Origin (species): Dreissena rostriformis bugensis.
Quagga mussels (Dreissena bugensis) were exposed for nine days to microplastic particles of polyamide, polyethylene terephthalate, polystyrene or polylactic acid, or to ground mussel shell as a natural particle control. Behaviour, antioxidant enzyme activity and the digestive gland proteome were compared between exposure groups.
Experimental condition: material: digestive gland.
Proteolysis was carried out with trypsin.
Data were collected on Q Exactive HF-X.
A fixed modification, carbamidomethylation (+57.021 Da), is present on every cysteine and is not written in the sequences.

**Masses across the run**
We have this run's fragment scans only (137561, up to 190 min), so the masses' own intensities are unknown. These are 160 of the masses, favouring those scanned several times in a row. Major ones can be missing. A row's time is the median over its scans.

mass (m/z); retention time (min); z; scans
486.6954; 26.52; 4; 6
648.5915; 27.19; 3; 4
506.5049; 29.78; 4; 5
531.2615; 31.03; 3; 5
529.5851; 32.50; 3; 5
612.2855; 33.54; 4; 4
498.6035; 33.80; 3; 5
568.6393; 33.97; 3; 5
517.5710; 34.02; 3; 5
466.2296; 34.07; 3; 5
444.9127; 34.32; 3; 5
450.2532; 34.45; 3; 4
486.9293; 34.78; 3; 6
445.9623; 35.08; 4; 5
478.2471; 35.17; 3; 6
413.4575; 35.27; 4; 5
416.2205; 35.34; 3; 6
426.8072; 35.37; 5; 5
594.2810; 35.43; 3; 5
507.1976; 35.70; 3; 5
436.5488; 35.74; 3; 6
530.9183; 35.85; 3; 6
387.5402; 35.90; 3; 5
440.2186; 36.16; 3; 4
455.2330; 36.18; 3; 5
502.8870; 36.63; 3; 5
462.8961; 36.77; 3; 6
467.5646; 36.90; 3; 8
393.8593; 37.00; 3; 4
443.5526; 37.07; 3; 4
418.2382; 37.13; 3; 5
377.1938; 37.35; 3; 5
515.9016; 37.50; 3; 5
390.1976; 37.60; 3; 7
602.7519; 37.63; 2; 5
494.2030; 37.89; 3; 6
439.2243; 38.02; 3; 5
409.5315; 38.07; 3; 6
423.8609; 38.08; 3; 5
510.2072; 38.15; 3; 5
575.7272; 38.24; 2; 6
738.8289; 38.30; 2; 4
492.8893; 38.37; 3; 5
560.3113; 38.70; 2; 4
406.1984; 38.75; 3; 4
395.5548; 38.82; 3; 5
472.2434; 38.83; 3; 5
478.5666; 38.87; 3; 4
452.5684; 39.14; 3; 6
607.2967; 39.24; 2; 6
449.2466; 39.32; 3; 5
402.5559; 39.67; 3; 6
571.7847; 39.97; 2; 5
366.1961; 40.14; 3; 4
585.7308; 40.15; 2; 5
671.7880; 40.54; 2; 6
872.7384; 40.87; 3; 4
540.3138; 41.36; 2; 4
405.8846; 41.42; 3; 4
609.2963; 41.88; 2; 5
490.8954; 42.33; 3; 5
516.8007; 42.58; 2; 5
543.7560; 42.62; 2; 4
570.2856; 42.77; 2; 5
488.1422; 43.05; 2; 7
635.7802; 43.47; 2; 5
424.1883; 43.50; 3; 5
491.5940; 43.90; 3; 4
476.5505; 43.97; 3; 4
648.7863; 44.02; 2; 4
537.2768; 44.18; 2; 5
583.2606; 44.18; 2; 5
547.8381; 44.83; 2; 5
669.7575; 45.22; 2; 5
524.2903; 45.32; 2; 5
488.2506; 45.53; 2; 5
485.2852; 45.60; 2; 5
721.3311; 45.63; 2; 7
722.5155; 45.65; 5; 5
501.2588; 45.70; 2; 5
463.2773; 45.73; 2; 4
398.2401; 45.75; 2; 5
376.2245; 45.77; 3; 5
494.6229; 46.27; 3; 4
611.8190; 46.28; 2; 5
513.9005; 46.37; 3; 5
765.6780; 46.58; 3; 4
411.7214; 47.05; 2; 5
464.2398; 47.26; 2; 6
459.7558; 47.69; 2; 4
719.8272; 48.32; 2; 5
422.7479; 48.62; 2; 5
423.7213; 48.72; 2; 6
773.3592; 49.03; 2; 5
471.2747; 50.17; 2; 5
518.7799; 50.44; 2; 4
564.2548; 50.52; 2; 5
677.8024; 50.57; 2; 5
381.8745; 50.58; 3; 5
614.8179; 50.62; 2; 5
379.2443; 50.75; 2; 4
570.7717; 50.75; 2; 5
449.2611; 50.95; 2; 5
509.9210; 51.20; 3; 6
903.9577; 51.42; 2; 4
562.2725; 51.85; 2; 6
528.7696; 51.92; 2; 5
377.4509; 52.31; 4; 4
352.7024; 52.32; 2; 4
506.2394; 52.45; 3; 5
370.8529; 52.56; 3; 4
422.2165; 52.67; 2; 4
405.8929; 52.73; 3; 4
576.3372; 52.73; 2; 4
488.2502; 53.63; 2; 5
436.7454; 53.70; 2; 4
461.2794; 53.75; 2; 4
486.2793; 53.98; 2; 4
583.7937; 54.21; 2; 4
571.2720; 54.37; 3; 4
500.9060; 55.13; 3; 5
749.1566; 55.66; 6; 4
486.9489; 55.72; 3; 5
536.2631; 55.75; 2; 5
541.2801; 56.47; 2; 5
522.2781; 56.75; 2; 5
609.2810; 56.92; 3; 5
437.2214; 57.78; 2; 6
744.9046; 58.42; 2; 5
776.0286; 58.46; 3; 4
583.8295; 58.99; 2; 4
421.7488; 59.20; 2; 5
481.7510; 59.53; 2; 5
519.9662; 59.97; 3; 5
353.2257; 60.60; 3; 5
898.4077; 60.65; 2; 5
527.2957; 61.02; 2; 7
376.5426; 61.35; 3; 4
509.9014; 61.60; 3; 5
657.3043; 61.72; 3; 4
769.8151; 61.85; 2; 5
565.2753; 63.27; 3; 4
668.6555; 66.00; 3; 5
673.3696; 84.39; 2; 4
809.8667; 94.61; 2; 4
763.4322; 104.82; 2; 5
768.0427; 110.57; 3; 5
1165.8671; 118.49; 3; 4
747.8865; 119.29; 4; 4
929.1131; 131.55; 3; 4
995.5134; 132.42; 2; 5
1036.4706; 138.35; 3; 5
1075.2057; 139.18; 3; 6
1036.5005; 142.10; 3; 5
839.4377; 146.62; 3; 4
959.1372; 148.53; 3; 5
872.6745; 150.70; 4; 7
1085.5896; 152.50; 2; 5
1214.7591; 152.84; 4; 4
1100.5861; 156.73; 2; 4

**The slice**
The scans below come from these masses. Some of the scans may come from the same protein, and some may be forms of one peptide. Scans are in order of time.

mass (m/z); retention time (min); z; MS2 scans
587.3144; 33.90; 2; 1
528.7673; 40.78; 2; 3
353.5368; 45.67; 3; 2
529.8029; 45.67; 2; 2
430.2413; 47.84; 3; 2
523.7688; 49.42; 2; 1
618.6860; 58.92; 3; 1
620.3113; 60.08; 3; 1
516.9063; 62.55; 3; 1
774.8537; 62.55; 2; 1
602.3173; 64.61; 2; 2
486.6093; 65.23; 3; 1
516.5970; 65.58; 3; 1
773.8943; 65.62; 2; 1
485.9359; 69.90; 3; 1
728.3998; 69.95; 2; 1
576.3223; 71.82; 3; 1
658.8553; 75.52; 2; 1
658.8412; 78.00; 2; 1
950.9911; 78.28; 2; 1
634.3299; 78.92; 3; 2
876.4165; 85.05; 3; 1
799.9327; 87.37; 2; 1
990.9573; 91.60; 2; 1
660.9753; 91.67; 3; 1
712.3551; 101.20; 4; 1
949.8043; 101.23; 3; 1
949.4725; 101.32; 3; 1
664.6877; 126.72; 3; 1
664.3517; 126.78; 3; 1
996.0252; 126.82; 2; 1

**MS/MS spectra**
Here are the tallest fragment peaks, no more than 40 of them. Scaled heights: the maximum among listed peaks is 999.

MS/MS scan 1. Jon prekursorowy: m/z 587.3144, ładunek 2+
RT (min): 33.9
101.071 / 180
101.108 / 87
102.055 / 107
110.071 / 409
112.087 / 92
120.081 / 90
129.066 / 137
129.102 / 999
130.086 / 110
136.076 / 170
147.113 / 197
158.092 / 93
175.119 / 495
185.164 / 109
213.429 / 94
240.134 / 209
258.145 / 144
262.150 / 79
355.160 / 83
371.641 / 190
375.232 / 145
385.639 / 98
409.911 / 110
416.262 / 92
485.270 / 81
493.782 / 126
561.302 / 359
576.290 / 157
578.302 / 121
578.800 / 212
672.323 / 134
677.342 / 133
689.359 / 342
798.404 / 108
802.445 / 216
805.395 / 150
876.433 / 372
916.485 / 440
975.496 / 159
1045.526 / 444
Putative IDs:
1. KENLQGEISR (99%)
From: Rootletin-like coiled-coil domain-containing protein (DPMN_119769, A0A9D4GJU7, Dreissena polymorpha)
Explained peaks:
immonium Q: 101.071
a1: 101.108
immonium E: 102.055
immonium R-17: 112.087
y1-17: 158.092
y1: 175.119
b2-18: 240.134
b2: 258.145
y2: 262.150
b3-17: 355.160
y3: 375.232
b4: 485.270
y5: 561.302
precursor-18^2: 578.302
precursor-17^2: 578.800
y6-17: 672.323
y6: 689.359
y7: 802.445
y8: 916.485
y9: 1045.526

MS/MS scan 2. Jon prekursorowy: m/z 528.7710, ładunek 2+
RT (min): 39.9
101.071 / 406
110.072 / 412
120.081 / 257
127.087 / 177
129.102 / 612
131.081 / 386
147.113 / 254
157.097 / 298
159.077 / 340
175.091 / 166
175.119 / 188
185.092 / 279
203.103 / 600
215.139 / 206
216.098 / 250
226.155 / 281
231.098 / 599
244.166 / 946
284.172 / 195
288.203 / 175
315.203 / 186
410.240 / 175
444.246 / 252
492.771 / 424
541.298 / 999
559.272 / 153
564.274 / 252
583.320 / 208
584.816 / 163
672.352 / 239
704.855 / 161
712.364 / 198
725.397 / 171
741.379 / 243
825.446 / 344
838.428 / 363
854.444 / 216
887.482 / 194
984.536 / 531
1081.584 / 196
Putative IDs:
1. TELEGELHK via the M+1 peak (99%)
From: Rootletin-like coiled-coil domain-containing protein (DPMN_119769, A0A9D4GJU7, Dreissena polymorpha)
Explained peaks:
immonium H: 110.072
y1-18: 129.102
y1: 147.113
a2: 203.103
b2: 231.098
y2: 284.172
y5: 583.320
y6: 712.364
y7: 825.446

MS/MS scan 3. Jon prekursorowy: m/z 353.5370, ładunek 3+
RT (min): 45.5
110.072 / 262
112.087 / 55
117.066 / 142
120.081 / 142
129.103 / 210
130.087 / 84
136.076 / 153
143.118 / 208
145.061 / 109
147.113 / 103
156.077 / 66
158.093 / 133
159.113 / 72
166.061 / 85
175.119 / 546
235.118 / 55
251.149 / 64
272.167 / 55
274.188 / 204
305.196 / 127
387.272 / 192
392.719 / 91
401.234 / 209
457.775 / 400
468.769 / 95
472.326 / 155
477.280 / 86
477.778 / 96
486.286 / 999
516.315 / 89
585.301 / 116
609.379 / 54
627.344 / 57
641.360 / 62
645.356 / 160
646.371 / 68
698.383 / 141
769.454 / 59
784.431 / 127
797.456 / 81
Putative IDs:
1. SGIREELVR (99%)
From: Rootletin-like coiled-coil domain-containing protein (DPMN_119769, A0A9D4GJU7, Dreissena polymorpha)
Explained peaks:
immonium R-17: 112.087
a2: 117.066
b2: 145.061
y1-17: 158.093
y1: 175.119
y2: 274.188
y3: 387.272
y6-17^2: 392.719
y6^2: 401.234
y7^2: 457.775
y8-18^2: 477.280
y8-17^2: 477.778
y8^2: 486.286
y4: 516.315
y5-18: 627.344
y5: 645.356
y6-17: 784.431

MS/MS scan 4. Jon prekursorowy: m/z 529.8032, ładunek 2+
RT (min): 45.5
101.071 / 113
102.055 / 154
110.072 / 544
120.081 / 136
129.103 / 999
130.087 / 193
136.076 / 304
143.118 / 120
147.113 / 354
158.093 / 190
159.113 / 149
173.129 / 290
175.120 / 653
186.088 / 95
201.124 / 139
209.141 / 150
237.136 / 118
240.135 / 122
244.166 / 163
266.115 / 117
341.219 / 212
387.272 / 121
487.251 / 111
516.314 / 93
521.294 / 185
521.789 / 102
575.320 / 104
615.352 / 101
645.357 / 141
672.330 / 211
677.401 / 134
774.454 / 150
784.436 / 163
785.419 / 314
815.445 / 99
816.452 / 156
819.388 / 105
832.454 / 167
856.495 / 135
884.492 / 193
The same neutral mass as scan 3, in a different charge state and at about the same time. The peaks in common include scan 3's y1, y3, y4 and y5.
Putative IDs:
1. SGIREELVR (99%)
From: Rootletin-like coiled-coil domain-containing protein (DPMN_119769, A0A9D4GJU7, Dreissena polymorpha)
Explained peaks:
immonium E: 102.055
y1-17: 158.093
y1: 175.120
b3-18: 240.135
y3: 387.272
y4: 516.314
precursor-17^2: 521.294
y5: 645.357
b6: 672.330
y6-17: 784.436
b7: 785.419
a8: 856.495
b8: 884.492

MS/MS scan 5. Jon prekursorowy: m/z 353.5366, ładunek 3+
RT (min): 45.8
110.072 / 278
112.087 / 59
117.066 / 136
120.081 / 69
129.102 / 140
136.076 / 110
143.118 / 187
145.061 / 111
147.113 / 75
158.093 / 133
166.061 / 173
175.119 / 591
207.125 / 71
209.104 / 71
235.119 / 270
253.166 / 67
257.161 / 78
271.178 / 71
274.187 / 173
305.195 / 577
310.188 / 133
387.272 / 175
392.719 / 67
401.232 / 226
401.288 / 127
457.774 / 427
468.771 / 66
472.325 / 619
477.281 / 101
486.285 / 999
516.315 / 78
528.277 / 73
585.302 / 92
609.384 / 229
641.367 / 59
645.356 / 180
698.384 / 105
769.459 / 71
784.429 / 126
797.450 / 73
The same precursor as scan 3 and at about the same time. Shared peaks include scan 3's y1, y2, y3, y4, y5, y6^2, y7^2 and y8^2.
Putative IDs:
1. SGIREELVR (99%)
From: Rootletin-like coiled-coil domain-containing protein (DPMN_119769, A0A9D4GJU7, Dreissena polymorpha)
Explained peaks:
immonium R-17: 112.087
a2: 117.066
b2: 145.061
y1-17: 158.093
y1: 175.119
y2-17: 257.161
y2: 274.187
y3: 387.272
y6-17^2: 392.719
y6^2: 401.232
y7^2: 457.774
y8-18^2: 477.281
y8^2: 486.285
y4: 516.315
internal IREE: 528.277
y5: 645.356
y6-17: 784.429

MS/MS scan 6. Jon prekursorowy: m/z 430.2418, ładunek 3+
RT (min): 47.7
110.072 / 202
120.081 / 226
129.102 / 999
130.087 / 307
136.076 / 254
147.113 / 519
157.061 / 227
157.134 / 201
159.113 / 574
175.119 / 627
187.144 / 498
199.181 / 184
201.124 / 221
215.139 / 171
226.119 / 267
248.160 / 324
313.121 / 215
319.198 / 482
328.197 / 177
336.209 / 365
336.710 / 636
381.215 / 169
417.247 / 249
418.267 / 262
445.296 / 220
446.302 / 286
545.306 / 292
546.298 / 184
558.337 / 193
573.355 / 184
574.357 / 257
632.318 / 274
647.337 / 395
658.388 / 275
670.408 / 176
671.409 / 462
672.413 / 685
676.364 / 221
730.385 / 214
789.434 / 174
Putative IDs:
1. NSGLKEELVATK (90%)
From: Rootletin-like coiled-coil domain-containing protein (DPMN_119769, A0A9D4GJU7, Dreissena polymorpha)
Explained peaks:
y1-18: 129.102
y1-17: 130.087
y1: 147.113
y4-17^2: 201.124
y2: 248.160
y3: 319.198
y4: 418.267
y7: 789.434

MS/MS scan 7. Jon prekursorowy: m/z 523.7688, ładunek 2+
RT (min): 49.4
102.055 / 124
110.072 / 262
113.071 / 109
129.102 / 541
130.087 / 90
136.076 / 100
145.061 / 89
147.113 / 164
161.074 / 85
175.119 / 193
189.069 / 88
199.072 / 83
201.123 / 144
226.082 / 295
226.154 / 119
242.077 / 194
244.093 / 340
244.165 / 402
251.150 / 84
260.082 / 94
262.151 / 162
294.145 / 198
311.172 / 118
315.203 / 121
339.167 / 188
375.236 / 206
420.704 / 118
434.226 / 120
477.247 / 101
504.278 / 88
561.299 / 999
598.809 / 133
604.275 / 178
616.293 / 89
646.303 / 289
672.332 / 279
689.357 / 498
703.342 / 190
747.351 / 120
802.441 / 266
Putative IDs:
1. ENLQGEISR via the M+1 peak (99%)
From: Rootletin-like coiled-coil domain-containing protein (DPMN_119769, A0A9D4GJU7, Dreissena polymorpha)
Explained peaks:
a1: 102.055
y1: 175.119
internal IS: 201.123
b2-18: 226.082
b2: 244.093
y2: 262.151
b3-18: 339.167
y3: 375.236
y4: 504.278
y5: 561.299
y6-17: 672.332
y6: 689.357
y7: 802.441

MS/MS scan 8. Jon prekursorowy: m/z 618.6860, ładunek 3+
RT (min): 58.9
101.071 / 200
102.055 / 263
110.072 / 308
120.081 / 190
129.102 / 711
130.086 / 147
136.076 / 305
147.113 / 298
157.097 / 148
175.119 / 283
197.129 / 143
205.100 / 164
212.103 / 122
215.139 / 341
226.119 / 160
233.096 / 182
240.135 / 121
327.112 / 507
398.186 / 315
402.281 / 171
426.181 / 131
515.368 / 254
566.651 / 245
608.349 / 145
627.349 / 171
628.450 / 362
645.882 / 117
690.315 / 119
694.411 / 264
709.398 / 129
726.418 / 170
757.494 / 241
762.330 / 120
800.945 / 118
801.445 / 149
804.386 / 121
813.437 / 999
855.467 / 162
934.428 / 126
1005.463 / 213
Putative IDs:
1. KQQLEVENQELLVRK (99%)
From: Rootletin-like coiled-coil domain-containing protein (DPMN_119769, A0A9D4GJU7, Dreissena polymorpha)
Explained peaks:
immonium Q: 101.071
immonium E: 102.055
b2-18^2: 120.081
y1-18: 129.102
y1-17: 130.086
y1: 147.113
b2-17: 240.135
y3: 402.281
y4: 515.368
b5: 627.349
y5: 628.450
b6-17: 709.398
b6: 726.418
y6: 757.494
b7: 855.467

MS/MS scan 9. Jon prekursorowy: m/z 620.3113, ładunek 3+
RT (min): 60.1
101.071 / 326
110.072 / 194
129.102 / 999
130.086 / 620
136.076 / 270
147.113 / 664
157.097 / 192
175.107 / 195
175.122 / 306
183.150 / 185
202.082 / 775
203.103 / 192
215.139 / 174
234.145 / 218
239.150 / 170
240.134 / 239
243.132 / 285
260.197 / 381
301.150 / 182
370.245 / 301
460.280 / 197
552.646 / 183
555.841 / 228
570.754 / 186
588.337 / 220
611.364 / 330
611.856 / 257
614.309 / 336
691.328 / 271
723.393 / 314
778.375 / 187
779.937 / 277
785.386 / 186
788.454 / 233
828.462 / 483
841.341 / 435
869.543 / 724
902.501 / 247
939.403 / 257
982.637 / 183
Putative IDs:
1. QEQDRSNVNSLQAELK (90%)
From: Rootletin-like coiled-coil domain-containing protein (DPMN_119769, A0A9D4GJU7, Dreissena polymorpha)
Explained peaks:
a1: 101.071
y1-18: 129.102
y1-17: 130.086
y1: 147.113
y2: 260.197
internal SNV: 301.150
y4: 460.280
b10-18^2: 570.754
y5: 588.337
precursor-18^3: 614.309
b12-18^2: 691.328
y7: 788.454
b7-17: 841.341
y8: 902.501

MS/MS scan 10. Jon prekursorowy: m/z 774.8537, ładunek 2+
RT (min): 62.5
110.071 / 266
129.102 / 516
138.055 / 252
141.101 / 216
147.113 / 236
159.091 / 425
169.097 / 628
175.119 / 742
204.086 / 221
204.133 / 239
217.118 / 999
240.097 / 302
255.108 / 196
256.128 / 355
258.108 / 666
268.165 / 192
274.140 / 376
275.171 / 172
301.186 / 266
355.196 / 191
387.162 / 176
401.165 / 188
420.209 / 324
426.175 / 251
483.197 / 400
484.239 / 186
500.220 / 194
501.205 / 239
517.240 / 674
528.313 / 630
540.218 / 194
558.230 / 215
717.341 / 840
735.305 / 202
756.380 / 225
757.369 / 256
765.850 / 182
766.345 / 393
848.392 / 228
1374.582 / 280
Putative IDs:
1. DRDNSLLMAENDR (99%)
From: Rootletin-like coiled-coil domain-containing protein (DPMN_119769, A0A9D4GJU7, Dreissena polymorpha)
Explained peaks:
y1: 175.119
b2-17: 255.108
b3: 387.162
b4-18: 483.197
b4: 501.205
y12^2: 717.341
y6: 735.305
precursor-18^2: 765.850
precursor-17^2: 766.345
y7: 848.392
b12: 1374.582

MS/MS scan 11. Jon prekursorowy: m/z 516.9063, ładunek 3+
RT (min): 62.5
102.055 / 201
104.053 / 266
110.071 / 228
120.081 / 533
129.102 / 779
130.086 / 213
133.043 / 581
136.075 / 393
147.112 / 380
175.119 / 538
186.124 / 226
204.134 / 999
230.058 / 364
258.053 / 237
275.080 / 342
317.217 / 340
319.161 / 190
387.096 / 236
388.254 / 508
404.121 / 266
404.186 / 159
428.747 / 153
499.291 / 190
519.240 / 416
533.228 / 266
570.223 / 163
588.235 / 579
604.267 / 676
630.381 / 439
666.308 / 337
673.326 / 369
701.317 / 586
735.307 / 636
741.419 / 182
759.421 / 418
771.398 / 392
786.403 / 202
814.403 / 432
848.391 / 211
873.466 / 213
Same neutral mass as scan 10, in a different charge state and at about the same time. Recurring here: scan 10's y1, y6 and y7.
Putative IDs:
1. DRDNSLLMAENDR (99%)
From: Rootletin-like coiled-coil domain-containing protein (DPMN_119769, A0A9D4GJU7, Dreissena polymorpha)
Explained peaks:
immonium E: 102.055
immonium M: 104.053
y1: 175.119
y3: 404.186
y4: 533.228
b5-18: 570.223
b5: 588.235
y5: 604.267
a6: 673.326
b6: 701.317
y6: 735.307
a7: 786.403
b7: 814.403
y7: 848.391
Further peaks fit a co-eluting peptide: CNEIEAIGK [z=2] - y1 147.112, y2 204.134, b2 275.080, y3 317.217, y4 388.254, b3 404.121, y6 630.381, y7 759.421, y8 873.466

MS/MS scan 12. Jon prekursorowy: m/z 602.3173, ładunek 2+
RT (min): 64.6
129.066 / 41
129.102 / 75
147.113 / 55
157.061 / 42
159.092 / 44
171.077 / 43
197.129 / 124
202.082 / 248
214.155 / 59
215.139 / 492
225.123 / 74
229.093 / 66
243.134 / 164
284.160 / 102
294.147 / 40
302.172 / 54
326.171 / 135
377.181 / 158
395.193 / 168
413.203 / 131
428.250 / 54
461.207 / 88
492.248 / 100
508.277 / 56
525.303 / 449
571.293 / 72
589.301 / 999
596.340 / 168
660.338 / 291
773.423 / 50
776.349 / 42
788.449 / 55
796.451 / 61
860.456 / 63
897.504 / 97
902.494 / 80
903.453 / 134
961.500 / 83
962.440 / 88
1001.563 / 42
Putative IDs:
1. EITSNNDIGIK (80%)
Explained peaks:
y1-18: 129.102
y1: 147.113
a2: 215.139
b2-18: 225.123
b2: 243.134
internal ITS-18: 284.160
internal ITS: 302.172
b3-18: 326.171
b4-18: 413.203
y7: 773.423
y8: 860.456
y9: 961.500

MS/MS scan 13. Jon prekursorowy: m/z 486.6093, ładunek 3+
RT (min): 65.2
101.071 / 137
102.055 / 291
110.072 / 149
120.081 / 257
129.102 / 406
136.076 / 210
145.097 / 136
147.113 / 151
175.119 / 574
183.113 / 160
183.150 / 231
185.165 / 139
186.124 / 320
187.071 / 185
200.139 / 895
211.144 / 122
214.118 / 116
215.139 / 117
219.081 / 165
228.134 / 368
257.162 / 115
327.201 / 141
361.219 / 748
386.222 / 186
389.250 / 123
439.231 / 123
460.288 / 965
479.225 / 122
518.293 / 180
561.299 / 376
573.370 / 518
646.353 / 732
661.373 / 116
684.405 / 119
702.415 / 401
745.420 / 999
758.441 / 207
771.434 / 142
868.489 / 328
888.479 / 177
Putative IDs:
1. QKQALGEELVSVR via the M+1 peak (99%)
From: Rootletin-like coiled-coil domain-containing protein (DPMN_119769, A0A9D4GJU7, Dreissena polymorpha)
Explained peaks:
a1: 101.071
immonium E: 102.055
b2-18^2: 120.081
y1: 175.119
b2: 257.162
y3: 361.219
b4-17: 439.231
y4: 460.288
y5: 573.370
y6-18: 684.405
y6: 702.415
y8: 888.479

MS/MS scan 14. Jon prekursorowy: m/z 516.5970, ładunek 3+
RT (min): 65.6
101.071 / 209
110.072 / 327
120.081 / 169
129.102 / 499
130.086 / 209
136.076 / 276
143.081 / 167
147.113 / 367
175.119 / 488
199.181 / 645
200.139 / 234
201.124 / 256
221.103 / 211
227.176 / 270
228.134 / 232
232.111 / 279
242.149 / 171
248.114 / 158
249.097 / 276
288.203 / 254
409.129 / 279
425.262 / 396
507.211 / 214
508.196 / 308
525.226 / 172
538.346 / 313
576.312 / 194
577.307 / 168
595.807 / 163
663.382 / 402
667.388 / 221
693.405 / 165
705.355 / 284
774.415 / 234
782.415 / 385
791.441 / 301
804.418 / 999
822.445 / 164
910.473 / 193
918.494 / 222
Putative IDs:
1. QEVGEALDKAEMVK via the M+1 peak (60%)
From: Rootletin-like coiled-coil domain-containing protein (DPMN_119769, A0A9D4GJU7, Dreissena polymorpha), if the peptide is right
Explained peaks:
a1: 101.071
y1-18: 129.102
y1-17: 130.086
y1: 147.113
b5-18: 525.226
y5: 577.307
y11^2: 595.807

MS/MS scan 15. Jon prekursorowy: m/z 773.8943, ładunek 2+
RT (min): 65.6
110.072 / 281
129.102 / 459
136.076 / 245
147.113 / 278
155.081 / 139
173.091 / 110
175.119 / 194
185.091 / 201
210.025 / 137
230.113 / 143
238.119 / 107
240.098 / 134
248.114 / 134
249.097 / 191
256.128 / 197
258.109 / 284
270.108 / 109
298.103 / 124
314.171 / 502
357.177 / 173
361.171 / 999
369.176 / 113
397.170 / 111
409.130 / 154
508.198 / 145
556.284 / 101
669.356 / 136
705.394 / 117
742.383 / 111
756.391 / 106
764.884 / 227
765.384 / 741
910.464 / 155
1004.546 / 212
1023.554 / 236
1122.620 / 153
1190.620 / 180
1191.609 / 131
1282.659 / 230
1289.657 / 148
Putative IDs:
1. QEVGEALDKAEMVK (90%)
From: Rootletin-like coiled-coil domain-containing protein (DPMN_119769, A0A9D4GJU7, Dreissena polymorpha)
Explained peaks:
y1-18: 129.102
y1: 147.113
a2: 230.113
b2-18: 240.098
b2: 258.109
internal EAL: 314.171
b3: 357.177
b4-17: 397.170
y6: 705.394
precursor-18^2: 764.884
precursor-17^2: 765.384
y9: 1004.546
y11: 1190.620

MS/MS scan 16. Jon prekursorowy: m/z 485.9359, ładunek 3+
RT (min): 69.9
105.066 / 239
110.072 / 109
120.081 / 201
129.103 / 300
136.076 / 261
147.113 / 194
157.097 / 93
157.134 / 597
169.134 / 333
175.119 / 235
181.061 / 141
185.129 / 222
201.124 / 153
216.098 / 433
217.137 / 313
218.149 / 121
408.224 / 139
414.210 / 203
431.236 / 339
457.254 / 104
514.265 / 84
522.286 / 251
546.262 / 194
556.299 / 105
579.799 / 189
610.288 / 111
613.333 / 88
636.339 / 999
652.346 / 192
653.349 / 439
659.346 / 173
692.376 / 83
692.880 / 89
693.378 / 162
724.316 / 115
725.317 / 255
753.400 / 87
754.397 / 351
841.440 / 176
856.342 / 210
Putative IDs:
1. ALLDREVLDQQR (99%)
From: Rootletin-like coiled-coil domain-containing protein (DPMN_119769, A0A9D4GJU7, Dreissena polymorpha)
Explained peaks:
a2: 157.134
y1: 175.119
b2: 185.129
y3-17: 414.210
y3: 431.236
internal LDRE: 514.265
y8^2: 522.286
y4: 546.262
y9^2: 579.799
y10^2: 636.339
y5: 659.346
y11^2: 692.880

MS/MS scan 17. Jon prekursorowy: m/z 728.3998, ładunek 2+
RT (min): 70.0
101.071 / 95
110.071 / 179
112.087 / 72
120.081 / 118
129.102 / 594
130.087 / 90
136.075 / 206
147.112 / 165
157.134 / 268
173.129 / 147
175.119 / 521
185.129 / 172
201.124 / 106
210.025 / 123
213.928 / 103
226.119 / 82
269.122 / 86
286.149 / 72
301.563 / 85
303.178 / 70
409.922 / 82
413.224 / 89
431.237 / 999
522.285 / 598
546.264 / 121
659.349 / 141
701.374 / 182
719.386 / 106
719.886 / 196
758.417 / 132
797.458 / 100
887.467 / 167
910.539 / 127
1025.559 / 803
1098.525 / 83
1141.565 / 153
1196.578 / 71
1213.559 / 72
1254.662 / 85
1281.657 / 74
Same neutral mass as scan 16, at another charge and at about the same time. Shared peaks include scan 16's b2, y1, y3, y4, y5 and y8^2.
Putative IDs:
1. ALLDREVLDQQR (99%)
From: Rootletin-like coiled-coil domain-containing protein (DPMN_119769, A0A9D4GJU7, Dreissena polymorpha)
Explained peaks:
immonium Q: 101.071
immonium R-17: 112.087
a2: 157.134
y1: 175.119
b2: 185.129
y2-17: 286.149
y2: 303.178
y3-18: 413.224
y3: 431.237
y8^2: 522.285
y4: 546.264
y5: 659.349
precursor-17^2: 719.886
y6: 758.417
b7: 797.458
y7: 887.467
b8: 910.539
b9: 1025.559
y9-17: 1141.565

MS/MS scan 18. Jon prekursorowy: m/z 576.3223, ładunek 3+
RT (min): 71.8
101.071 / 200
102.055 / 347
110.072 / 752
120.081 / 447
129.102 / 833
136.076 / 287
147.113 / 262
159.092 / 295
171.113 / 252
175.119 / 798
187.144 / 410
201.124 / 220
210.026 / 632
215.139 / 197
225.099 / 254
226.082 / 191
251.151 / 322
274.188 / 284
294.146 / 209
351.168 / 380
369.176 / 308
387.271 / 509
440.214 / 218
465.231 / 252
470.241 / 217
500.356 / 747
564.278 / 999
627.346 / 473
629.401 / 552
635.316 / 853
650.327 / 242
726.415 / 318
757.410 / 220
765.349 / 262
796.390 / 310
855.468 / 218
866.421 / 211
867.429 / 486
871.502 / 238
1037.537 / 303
Putative IDs:
1. KQQLEVENQELLVR via the M+1 peak (99%)
From: Rootletin-like coiled-coil domain-containing protein (DPMN_119769, A0A9D4GJU7, Dreissena polymorpha)
Explained peaks:
immonium Q: 101.071
immonium E: 102.055
b2-18^2: 120.081
y1: 175.119
y2: 274.188
y3: 387.271
y4: 500.356
b5: 627.346
y5: 629.401
b6: 726.415
y7: 871.502

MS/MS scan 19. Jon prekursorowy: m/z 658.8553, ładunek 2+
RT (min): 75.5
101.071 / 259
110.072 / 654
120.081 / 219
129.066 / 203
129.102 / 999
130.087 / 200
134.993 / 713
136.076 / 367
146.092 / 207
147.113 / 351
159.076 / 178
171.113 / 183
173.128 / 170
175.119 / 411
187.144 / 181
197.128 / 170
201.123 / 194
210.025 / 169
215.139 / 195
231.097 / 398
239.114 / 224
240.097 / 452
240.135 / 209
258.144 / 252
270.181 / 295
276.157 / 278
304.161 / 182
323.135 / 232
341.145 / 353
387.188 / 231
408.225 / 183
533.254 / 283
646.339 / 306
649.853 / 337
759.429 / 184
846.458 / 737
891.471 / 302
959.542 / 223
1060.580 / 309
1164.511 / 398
Putative IDs:
1. QQTISLLEQEK (99%)
From: Rootletin-like coiled-coil domain-containing protein (DPMN_119769, A0A9D4GJU7, Dreissena polymorpha)
Explained peaks:
a1: 101.071
y1-18: 129.102
y1-17: 130.087
y1: 147.113
internal IS-28: 173.128
internal TI-28: 187.144
internal TI-18: 197.128
internal IS: 201.123
internal TI: 215.139
b2-18: 239.114
b2-17: 240.097
y2-18: 258.144
y2: 276.157
b3-17: 341.145
y3-17: 387.188
y4: 533.254
y5: 646.339
precursor-18^2: 649.853
y6: 759.429
y7: 846.458
y8: 959.542
y9: 1060.580

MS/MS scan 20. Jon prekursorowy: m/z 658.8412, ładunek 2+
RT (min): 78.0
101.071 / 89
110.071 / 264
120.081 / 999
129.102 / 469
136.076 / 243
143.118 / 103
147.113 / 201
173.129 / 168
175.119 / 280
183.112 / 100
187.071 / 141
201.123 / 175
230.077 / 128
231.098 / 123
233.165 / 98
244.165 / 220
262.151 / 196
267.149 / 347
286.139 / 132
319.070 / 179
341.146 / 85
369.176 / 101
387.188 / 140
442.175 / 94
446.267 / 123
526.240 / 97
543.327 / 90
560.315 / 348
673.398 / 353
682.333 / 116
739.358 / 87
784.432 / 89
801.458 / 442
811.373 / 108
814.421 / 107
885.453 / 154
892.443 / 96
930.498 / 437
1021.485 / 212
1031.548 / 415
Putative IDs:
1. ADVTEQLNAISR (99%)
From: Rootletin-like coiled-coil domain-containing protein (DPMN_119769, A0A9D4GJU7, Dreissena polymorpha)
Explained peaks:
immonium Q: 101.071
y1: 175.119
b2: 187.071
y2: 262.151
b3: 286.139
b4-18: 369.176
b4: 387.188
y4: 446.267
y5: 560.315
y6: 673.398
b7-18: 739.358
y7-17: 784.432
y7: 801.458
y8: 930.498
y9: 1031.548

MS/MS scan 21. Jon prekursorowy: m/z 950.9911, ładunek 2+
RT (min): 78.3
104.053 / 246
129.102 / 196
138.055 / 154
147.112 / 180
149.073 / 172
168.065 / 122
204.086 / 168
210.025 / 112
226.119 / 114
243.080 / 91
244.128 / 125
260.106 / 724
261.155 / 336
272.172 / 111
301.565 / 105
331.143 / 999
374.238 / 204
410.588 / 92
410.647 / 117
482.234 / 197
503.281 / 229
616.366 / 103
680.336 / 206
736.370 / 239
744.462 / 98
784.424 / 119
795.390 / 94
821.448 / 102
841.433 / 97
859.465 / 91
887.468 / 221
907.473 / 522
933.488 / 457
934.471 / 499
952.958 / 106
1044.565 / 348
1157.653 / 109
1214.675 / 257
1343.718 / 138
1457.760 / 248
Putative IDs:
1. MQALNEGLGQDKIELNK (99%)
From: Rootletin-like coiled-coil domain-containing protein (DPMN_119769, A0A9D4GJU7, Dreissena polymorpha)
Explained peaks:
immonium M: 104.053
y1-18: 129.102
y1: 147.112
b2-17: 243.080
y2-17: 244.128
b2: 260.106
y2: 261.155
b3: 331.143
y3: 374.238
y4: 503.281
y5: 616.366
y6: 744.462
y15^2: 821.448
y9: 1044.565
y10: 1157.653
y11: 1214.675
y12: 1343.718
y13: 1457.760

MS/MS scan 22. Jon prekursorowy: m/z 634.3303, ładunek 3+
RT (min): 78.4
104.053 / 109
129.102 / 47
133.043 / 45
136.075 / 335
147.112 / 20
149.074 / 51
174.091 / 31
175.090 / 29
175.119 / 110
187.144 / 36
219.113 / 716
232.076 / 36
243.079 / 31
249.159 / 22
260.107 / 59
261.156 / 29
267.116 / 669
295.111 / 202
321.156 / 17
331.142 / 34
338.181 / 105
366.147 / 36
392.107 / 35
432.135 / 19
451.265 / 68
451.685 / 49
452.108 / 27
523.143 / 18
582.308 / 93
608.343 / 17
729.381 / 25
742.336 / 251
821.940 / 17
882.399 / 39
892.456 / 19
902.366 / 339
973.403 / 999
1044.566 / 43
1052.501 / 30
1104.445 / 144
Same neutral mass as scan 21, in a different charge state and at about the same time. Recurring here: scan 21's b2, b3, y1, y2 and y9.
Putative IDs:
1. MQALNEGLGQDKIELNK (90%)
From: Rootletin-like coiled-coil domain-containing protein (DPMN_119769, A0A9D4GJU7, Dreissena polymorpha)
Explained peaks:
immonium M: 104.053
y1-18: 129.102
y1: 147.112
b2-17: 243.079
b2: 260.107
y2: 261.156
b3: 331.142
y13^2: 729.381
y9: 1044.566

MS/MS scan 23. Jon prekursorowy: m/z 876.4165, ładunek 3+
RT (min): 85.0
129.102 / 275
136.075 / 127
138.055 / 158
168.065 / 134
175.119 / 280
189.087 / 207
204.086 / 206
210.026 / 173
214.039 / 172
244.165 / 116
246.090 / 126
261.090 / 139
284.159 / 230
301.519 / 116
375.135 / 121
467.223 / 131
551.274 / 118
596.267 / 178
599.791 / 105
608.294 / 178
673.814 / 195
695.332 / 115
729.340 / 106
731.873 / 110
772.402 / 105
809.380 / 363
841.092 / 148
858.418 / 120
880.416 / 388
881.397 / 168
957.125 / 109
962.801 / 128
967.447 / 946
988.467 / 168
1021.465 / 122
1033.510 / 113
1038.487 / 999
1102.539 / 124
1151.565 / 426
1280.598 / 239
Putative IDs:
1. STLSEKNNNLNMELASANVEYER via the M+1 peak (95%)
From: Rootletin-like coiled-coil domain-containing protein (DPMN_119769, A0A9D4GJU7, Dreissena polymorpha)
Explained peaks:
immonium Y: 136.075
y1: 175.119
b2: 189.087
internal NM: 246.090
internal ME: 261.090
b3-18: 284.159
internal NME: 375.135
y3: 467.223
b10^2: 551.274
y4: 596.267
b11-17^2: 599.791
b11^2: 608.294
b12^2: 673.814
y5: 695.332
b13-18^2: 729.340
y6: 809.380
y7: 880.416
y8: 967.447
b9: 988.467
y9-17: 1021.465
y9: 1038.487
y10: 1151.565
y11: 1280.598

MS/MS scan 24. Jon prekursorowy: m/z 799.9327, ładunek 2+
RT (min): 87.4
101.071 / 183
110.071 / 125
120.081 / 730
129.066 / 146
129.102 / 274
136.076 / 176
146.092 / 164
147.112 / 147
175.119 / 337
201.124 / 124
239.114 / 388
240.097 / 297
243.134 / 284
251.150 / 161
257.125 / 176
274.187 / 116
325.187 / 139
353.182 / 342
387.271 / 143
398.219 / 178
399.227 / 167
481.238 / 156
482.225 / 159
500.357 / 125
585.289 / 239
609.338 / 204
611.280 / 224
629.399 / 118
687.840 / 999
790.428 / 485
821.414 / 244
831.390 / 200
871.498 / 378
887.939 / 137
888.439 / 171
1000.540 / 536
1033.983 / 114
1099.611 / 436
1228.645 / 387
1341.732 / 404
Putative IDs:
1. QQLEVENQELLVR via the M+1 peak (99%)
From: Rootletin-like coiled-coil domain-containing protein (DPMN_119769, A0A9D4GJU7, Dreissena polymorpha)
Explained peaks:
a1: 101.071
y1: 175.119
b2-18: 239.114
b2-17: 240.097
internal LE: 243.134
b2: 257.125
y2: 274.187
b3-17: 353.182
y3: 387.271
b4-18: 481.238
b4-17: 482.225
y4: 500.357
y5: 629.399
precursor-18^2: 790.428
y7: 871.498
y8: 1000.540
y9: 1099.611
y10: 1228.645
y11: 1341.732

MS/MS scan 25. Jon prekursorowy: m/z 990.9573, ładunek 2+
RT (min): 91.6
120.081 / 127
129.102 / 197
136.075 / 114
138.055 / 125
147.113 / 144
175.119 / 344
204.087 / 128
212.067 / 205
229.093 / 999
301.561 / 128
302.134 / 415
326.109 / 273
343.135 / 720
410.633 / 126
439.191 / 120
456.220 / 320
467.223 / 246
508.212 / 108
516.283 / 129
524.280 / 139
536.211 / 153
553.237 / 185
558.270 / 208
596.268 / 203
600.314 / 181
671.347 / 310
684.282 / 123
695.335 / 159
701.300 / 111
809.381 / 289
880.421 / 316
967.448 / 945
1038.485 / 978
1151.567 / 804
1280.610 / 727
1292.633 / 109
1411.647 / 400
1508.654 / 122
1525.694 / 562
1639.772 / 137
Putative IDs:
1. NNNLNMELASANVEYER (99%)
From: Rootletin-like coiled-coil domain-containing protein (DPMN_119769, A0A9D4GJU7, Dreissena polymorpha)
Explained peaks:
immonium Y: 136.075
y1: 175.119
b2-17: 212.067
b2: 229.093
b3-17: 326.109
b3: 343.135
b4-17: 439.191
b4: 456.220
y3: 467.223
b5-17: 553.237
y4: 596.268
b6-17: 684.282
y5: 695.335
b6: 701.300
y6: 809.381
y7: 880.421
y8: 967.448
y9: 1038.485
y10: 1151.567
y11: 1280.610
y12: 1411.647
y13-17: 1508.654
y13: 1525.694

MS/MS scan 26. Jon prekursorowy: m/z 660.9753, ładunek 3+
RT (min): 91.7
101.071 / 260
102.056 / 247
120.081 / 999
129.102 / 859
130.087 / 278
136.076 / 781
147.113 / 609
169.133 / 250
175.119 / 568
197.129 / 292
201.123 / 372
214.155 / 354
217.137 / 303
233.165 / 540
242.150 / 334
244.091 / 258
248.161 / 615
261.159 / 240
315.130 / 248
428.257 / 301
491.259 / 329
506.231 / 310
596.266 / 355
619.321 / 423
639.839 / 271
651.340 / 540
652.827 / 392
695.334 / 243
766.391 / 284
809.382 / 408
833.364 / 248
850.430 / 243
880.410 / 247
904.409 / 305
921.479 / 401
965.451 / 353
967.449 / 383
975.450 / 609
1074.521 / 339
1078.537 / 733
The same neutral mass as scan 25, at another charge and at about the same time. The peaks in common include that scan's y1, y4, y5, y6, y7 and y8.
Putative IDs:
1. NNNLNMELASANVEYER (90%)
From: Rootletin-like coiled-coil domain-containing protein (DPMN_119769, A0A9D4GJU7, Dreissena polymorpha)
Explained peaks:
immonium E: 102.056
immonium Y: 136.076
y1: 175.119
y4: 596.266
y5: 695.334
y6: 809.382
y7: 880.410
y8: 967.449

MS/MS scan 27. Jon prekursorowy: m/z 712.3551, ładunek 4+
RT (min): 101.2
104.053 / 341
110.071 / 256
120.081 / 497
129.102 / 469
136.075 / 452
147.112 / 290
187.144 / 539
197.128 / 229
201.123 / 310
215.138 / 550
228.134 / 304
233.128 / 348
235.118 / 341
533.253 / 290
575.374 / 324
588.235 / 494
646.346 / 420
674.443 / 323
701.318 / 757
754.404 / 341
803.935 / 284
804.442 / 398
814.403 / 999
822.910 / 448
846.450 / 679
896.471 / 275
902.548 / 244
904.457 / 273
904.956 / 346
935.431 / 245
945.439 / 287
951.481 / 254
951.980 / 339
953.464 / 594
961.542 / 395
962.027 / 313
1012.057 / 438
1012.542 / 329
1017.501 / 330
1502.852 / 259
Relative to scan 11, this peptide measures about 1297.69 Da heavier. Recurring here: scan 11's b5, b6 and b7.
Putative IDs:
1. DRDNSLLMAENDRQQTISLLEQEK (90%)
From: Rootletin-like coiled-coil domain-containing protein (DPMN_119769, A0A9D4GJU7, Dreissena polymorpha)
Explained peaks:
immonium M: 104.053
y1-18: 129.102
y1: 147.112
y4: 533.253
b5: 588.235
y5: 646.346
b6: 701.318
b7: 814.403
y7: 846.450
b16-18^2: 935.431
b8: 945.439
y16^2: 951.481
y16^2 iso1: 951.980

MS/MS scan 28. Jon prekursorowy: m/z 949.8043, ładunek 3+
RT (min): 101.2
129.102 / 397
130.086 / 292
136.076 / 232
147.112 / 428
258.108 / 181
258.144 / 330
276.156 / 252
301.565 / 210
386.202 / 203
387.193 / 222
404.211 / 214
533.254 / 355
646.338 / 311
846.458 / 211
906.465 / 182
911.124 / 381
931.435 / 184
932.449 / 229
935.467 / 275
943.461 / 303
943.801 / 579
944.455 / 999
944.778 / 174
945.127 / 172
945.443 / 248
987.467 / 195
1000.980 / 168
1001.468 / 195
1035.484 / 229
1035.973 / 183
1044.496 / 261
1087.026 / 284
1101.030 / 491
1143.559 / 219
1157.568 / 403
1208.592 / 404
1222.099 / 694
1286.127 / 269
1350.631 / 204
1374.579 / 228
Putative IDs:
1. DRDNSLLMAENDRQQTISLLEQEK via the M+1 peak (90%)
From: Rootletin-like coiled-coil domain-containing protein (DPMN_119769, A0A9D4GJU7, Dreissena polymorpha)
Explained peaks:
y1-18: 129.102
y1-17: 130.086
y1: 147.112
internal EQ: 258.108
y2-18: 258.144
y2: 276.156
y3-18: 386.202
y3-17: 387.193
y3: 404.211
y4: 533.254
y5: 646.338
y7: 846.458
y23^3: 911.124
precursor-18^3: 943.461
precursor-17^3: 943.801
b8: 945.443
b17^2: 1000.980
b18-18^2: 1035.484
b18-17^2: 1035.973
b18^2: 1044.496
b19^2: 1101.030
b20^2: 1157.568
b21^2: 1222.099
b22^2: 1286.127
b23^2: 1350.631
b12: 1374.579

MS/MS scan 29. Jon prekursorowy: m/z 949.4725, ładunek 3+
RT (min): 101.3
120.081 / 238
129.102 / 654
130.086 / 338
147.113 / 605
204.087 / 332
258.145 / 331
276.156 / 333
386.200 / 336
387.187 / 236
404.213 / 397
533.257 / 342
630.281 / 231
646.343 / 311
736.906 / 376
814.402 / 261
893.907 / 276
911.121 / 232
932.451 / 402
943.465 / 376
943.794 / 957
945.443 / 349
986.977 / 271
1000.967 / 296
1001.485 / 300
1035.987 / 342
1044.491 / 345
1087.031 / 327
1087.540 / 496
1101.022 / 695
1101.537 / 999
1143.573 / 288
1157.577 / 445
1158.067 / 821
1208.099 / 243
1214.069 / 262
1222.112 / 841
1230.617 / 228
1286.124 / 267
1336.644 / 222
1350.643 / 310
The same neutral mass as scan 27, at another charge and at about the same time. The peaks in common include that scan's b7, b8, y1, y4 and y5.
Putative IDs:
1. DRDNSLLMAENDRQQTISLLEQEK (99%)
From: Rootletin-like coiled-coil domain-containing protein (DPMN_119769, A0A9D4GJU7, Dreissena polymorpha)
Explained peaks:
y1-18: 129.102
y1-17: 130.086
y1: 147.113
y2-18: 258.145
y2: 276.156
y3-18: 386.200
y3-17: 387.187
y3: 404.213
y4: 533.257
b11^2: 630.281
y5: 646.343
y12^2: 736.906
b7: 814.402
b15^2: 893.907
y23^3: 911.121
precursor-18^3: 943.465
precursor-17^3: 943.794
b8: 945.443
b17^2: 1000.967
b18-17^2: 1035.987
b18^2: 1044.491
b19^2: 1101.022
b20^2: 1157.577
b21^2: 1222.112
y21^2: 1230.617
b22^2: 1286.124
b23^2: 1350.643

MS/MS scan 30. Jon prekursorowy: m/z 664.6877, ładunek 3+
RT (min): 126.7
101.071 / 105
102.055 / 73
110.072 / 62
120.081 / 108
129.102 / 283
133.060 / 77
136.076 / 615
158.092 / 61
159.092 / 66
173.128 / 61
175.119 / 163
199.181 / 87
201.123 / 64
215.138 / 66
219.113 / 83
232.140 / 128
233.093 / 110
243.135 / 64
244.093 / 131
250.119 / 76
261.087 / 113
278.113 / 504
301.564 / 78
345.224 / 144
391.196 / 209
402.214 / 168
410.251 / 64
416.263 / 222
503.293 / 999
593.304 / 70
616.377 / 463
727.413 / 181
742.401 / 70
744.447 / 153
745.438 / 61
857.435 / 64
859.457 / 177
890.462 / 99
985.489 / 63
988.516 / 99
Putative IDs:
1. YNILKEELEDQISALGR via the M+1 peak (99%)
From: Rootletin-like coiled-coil domain-containing protein (DPMN_119769, A0A9D4GJU7, Dreissena polymorpha)
Explained peaks:
immonium Q: 101.071
immonium E: 102.055
immonium Y: 136.076
y1-17: 158.092
internal IS-28: 173.128
y1: 175.119
internal IS: 201.123
internal EL-28: 215.138
y2: 232.140
internal EL: 243.135
internal DQ: 244.093
a2: 250.119
b2-17: 261.087
b2: 278.113
y3: 345.224
b3: 391.196
y4: 416.263
y5: 503.293
y6: 616.377
y7-17: 727.413
y8: 859.457
b7: 890.462

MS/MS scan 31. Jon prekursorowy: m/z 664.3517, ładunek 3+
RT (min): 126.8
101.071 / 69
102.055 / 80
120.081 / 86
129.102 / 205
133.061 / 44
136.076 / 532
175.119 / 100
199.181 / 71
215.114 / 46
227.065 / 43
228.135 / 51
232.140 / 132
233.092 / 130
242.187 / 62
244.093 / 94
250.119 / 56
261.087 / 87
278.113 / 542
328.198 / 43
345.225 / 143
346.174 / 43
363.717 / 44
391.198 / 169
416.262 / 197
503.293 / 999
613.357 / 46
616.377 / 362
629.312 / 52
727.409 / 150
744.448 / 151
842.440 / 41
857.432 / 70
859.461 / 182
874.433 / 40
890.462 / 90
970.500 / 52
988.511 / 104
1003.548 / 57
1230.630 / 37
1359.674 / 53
Putative IDs:
1. YNILKEELEDQISALGR (99%)
From: Rootletin-like coiled-coil domain-containing protein (DPMN_119769, A0A9D4GJU7, Dreissena polymorpha)
Explained peaks:
immonium Q: 101.071
immonium E: 102.055
immonium Y: 136.076
y1: 175.119
y2-17: 215.114
internal NI: 228.135
y2: 232.140
internal LK: 242.187
internal DQ: 244.093
a2: 250.119
b2-17: 261.087
b2: 278.113
y3-17: 328.198
y3: 345.225
y7-18^2: 363.717
b3: 391.198
y4: 416.262
y5: 503.293
y6: 616.377
y7-17: 727.409
y8-17: 842.440
y8: 859.461
b7: 890.462
y9-18: 970.500
y9: 988.511
b8: 1003.548
y11: 1230.630
y12: 1359.674

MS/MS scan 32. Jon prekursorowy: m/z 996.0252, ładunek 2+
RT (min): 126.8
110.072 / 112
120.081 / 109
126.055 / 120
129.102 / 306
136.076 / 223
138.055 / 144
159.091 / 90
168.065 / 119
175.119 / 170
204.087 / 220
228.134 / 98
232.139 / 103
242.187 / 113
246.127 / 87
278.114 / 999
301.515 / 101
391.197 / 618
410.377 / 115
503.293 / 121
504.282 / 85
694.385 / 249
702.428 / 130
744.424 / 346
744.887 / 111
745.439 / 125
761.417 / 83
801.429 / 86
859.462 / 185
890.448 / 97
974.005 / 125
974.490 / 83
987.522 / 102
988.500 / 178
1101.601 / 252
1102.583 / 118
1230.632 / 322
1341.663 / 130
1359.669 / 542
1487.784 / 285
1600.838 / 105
The same neutral mass as scan 31, in a different charge state and at about the same time. Recurring here: that scan's b7, y1, y2, y5, y8, y9, y11 and y12.
Putative IDs:
1. YNILKEELEDQISALGR (99%)
From: Rootletin-like coiled-coil domain-containing protein (DPMN_119769, A0A9D4GJU7, Dreissena polymorpha)
Explained peaks:
immonium Y: 136.076
y1: 175.119
internal NI: 228.134
y2: 232.139
internal LK: 242.187
b2: 278.114
b3: 391.197
y5: 503.293
b4: 504.282
y7: 744.424
b12^2: 744.887
b6: 761.417
y8: 859.462
b7: 890.448
precursor-17^2: 987.522
y9: 988.500
y10: 1101.601
y11: 1230.632
y12-18: 1341.663
y12: 1359.669
y13: 1487.784
y14: 1600.838

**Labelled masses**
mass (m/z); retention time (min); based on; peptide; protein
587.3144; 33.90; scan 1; KENLQGEISR; Rootletin-like coiled-coil domain-containing protein (A0A9D4GJU7)
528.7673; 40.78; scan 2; TELEGELHK via the M+1 peak; Rootletin-like coiled-coil domain-containing protein (A0A9D4GJU7)
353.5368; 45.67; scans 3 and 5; SGIREELVR; Rootletin-like coiled-coil domain-containing protein (A0A9D4GJU7)
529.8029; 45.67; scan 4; SGIREELVR; Rootletin-like coiled-coil domain-containing protein (A0A9D4GJU7)
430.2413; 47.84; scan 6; NSGLKEELVATK; Rootletin-like coiled-coil domain-containing protein (A0A9D4GJU7)
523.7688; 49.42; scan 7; ENLQGEISR via the M+1 peak; Rootletin-like coiled-coil domain-containing protein (A0A9D4GJU7)
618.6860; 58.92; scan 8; KQQLEVENQELLVRK; Rootletin-like coiled-coil domain-containing protein (A0A9D4GJU7)
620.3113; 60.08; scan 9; QEQDRSNVNSLQAELK; Rootletin-like coiled-coil domain-containing protein (A0A9D4GJU7)
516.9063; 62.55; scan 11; DRDNSLLMAENDR; Rootletin-like coiled-coil domain-containing protein (A0A9D4GJU7)
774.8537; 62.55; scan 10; DRDNSLLMAENDR; Rootletin-like coiled-coil domain-containing protein (A0A9D4GJU7)
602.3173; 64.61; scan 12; EITSNNDIGIK (uncertain); -
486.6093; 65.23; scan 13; QKQALGEELVSVR via the M+1 peak; Rootletin-like coiled-coil domain-containing protein (A0A9D4GJU7)
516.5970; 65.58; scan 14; QEVGEALDKAEMVK via the M+1 peak (uncertain); Rootletin-like coiled-coil domain-containing protein (A0A9D4GJU7), if the peptide is right
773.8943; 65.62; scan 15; QEVGEALDKAEMVK; Rootletin-like coiled-coil domain-containing protein (A0A9D4GJU7)
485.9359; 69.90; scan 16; ALLDREVLDQQR; Rootletin-like coiled-coil domain-containing protein (A0A9D4GJU7)
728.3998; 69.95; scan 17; ALLDREVLDQQR; Rootletin-like coiled-coil domain-containing protein (A0A9D4GJU7)
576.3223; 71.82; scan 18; KQQLEVENQELLVR via the M+1 peak; Rootletin-like coiled-coil domain-containing protein (A0A9D4GJU7)
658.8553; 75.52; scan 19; QQTISLLEQEK; Rootletin-like coiled-coil domain-containing protein (A0A9D4GJU7)
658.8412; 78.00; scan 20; ADVTEQLNAISR; Rootletin-like coiled-coil domain-containing protein (A0A9D4GJU7)
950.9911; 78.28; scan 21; MQALNEGLGQDKIELNK; Rootletin-like coiled-coil domain-containing protein (A0A9D4GJU7)
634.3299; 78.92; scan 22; MQALNEGLGQDKIELNK; Rootletin-like coiled-coil domain-containing protein (A0A9D4GJU7)
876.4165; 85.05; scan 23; STLSEKNNNLNMELASANVEYER via the M+1 peak; Rootletin-like coiled-coil domain-containing protein (A0A9D4GJU7)
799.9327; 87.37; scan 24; QQLEVENQELLVR via the M+1 peak; Rootletin-like coiled-coil domain-containing protein (A0A9D4GJU7)
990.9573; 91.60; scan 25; NNNLNMELASANVEYER; Rootletin-like coiled-coil domain-containing protein (A0A9D4GJU7)
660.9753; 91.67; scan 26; NNNLNMELASANVEYER; Rootletin-like coiled-coil domain-containing protein (A0A9D4GJU7)
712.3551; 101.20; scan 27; DRDNSLLMAENDRQQTISLLEQEK; Rootletin-like coiled-coil domain-containing protein (A0A9D4GJU7)
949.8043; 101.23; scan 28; DRDNSLLMAENDRQQTISLLEQEK via the M+1 peak; Rootletin-like coiled-coil domain-containing protein (A0A9D4GJU7)
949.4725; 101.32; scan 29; DRDNSLLMAENDRQQTISLLEQEK; Rootletin-like coiled-coil domain-containing protein (A0A9D4GJU7)
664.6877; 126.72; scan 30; YNILKEELEDQISALGR via the M+1 peak; Rootletin-like coiled-coil domain-containing protein (A0A9D4GJU7)
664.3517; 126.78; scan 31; YNILKEELEDQISALGR; Rootletin-like coiled-coil domain-containing protein (A0A9D4GJU7)
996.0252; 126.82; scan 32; YNILKEELEDQISALGR; Rootletin-like coiled-coil domain-containing protein (A0A9D4GJU7)

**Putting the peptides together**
- Scans 1, 2, 3, 4, 5, 6, 7, 8, 9, 10, 11, 13, 15, 16, 17, 18, 19, 20, 21, 22, 23, 24, 25, 26, 27, 28, 29, 30, 31 and 32: 20 peptides of Rootletin-like coiled-coil domain-containing protein (DPMN_119769, A0A9D4GJU7, Dreissena polymorpha). These scans cover residues 585-596, 602-636, 651-667, 691-699, 740-764, 837-860, 941-1004 and 1013-1028 of its 1638 residues. Scan 14 may belong here too.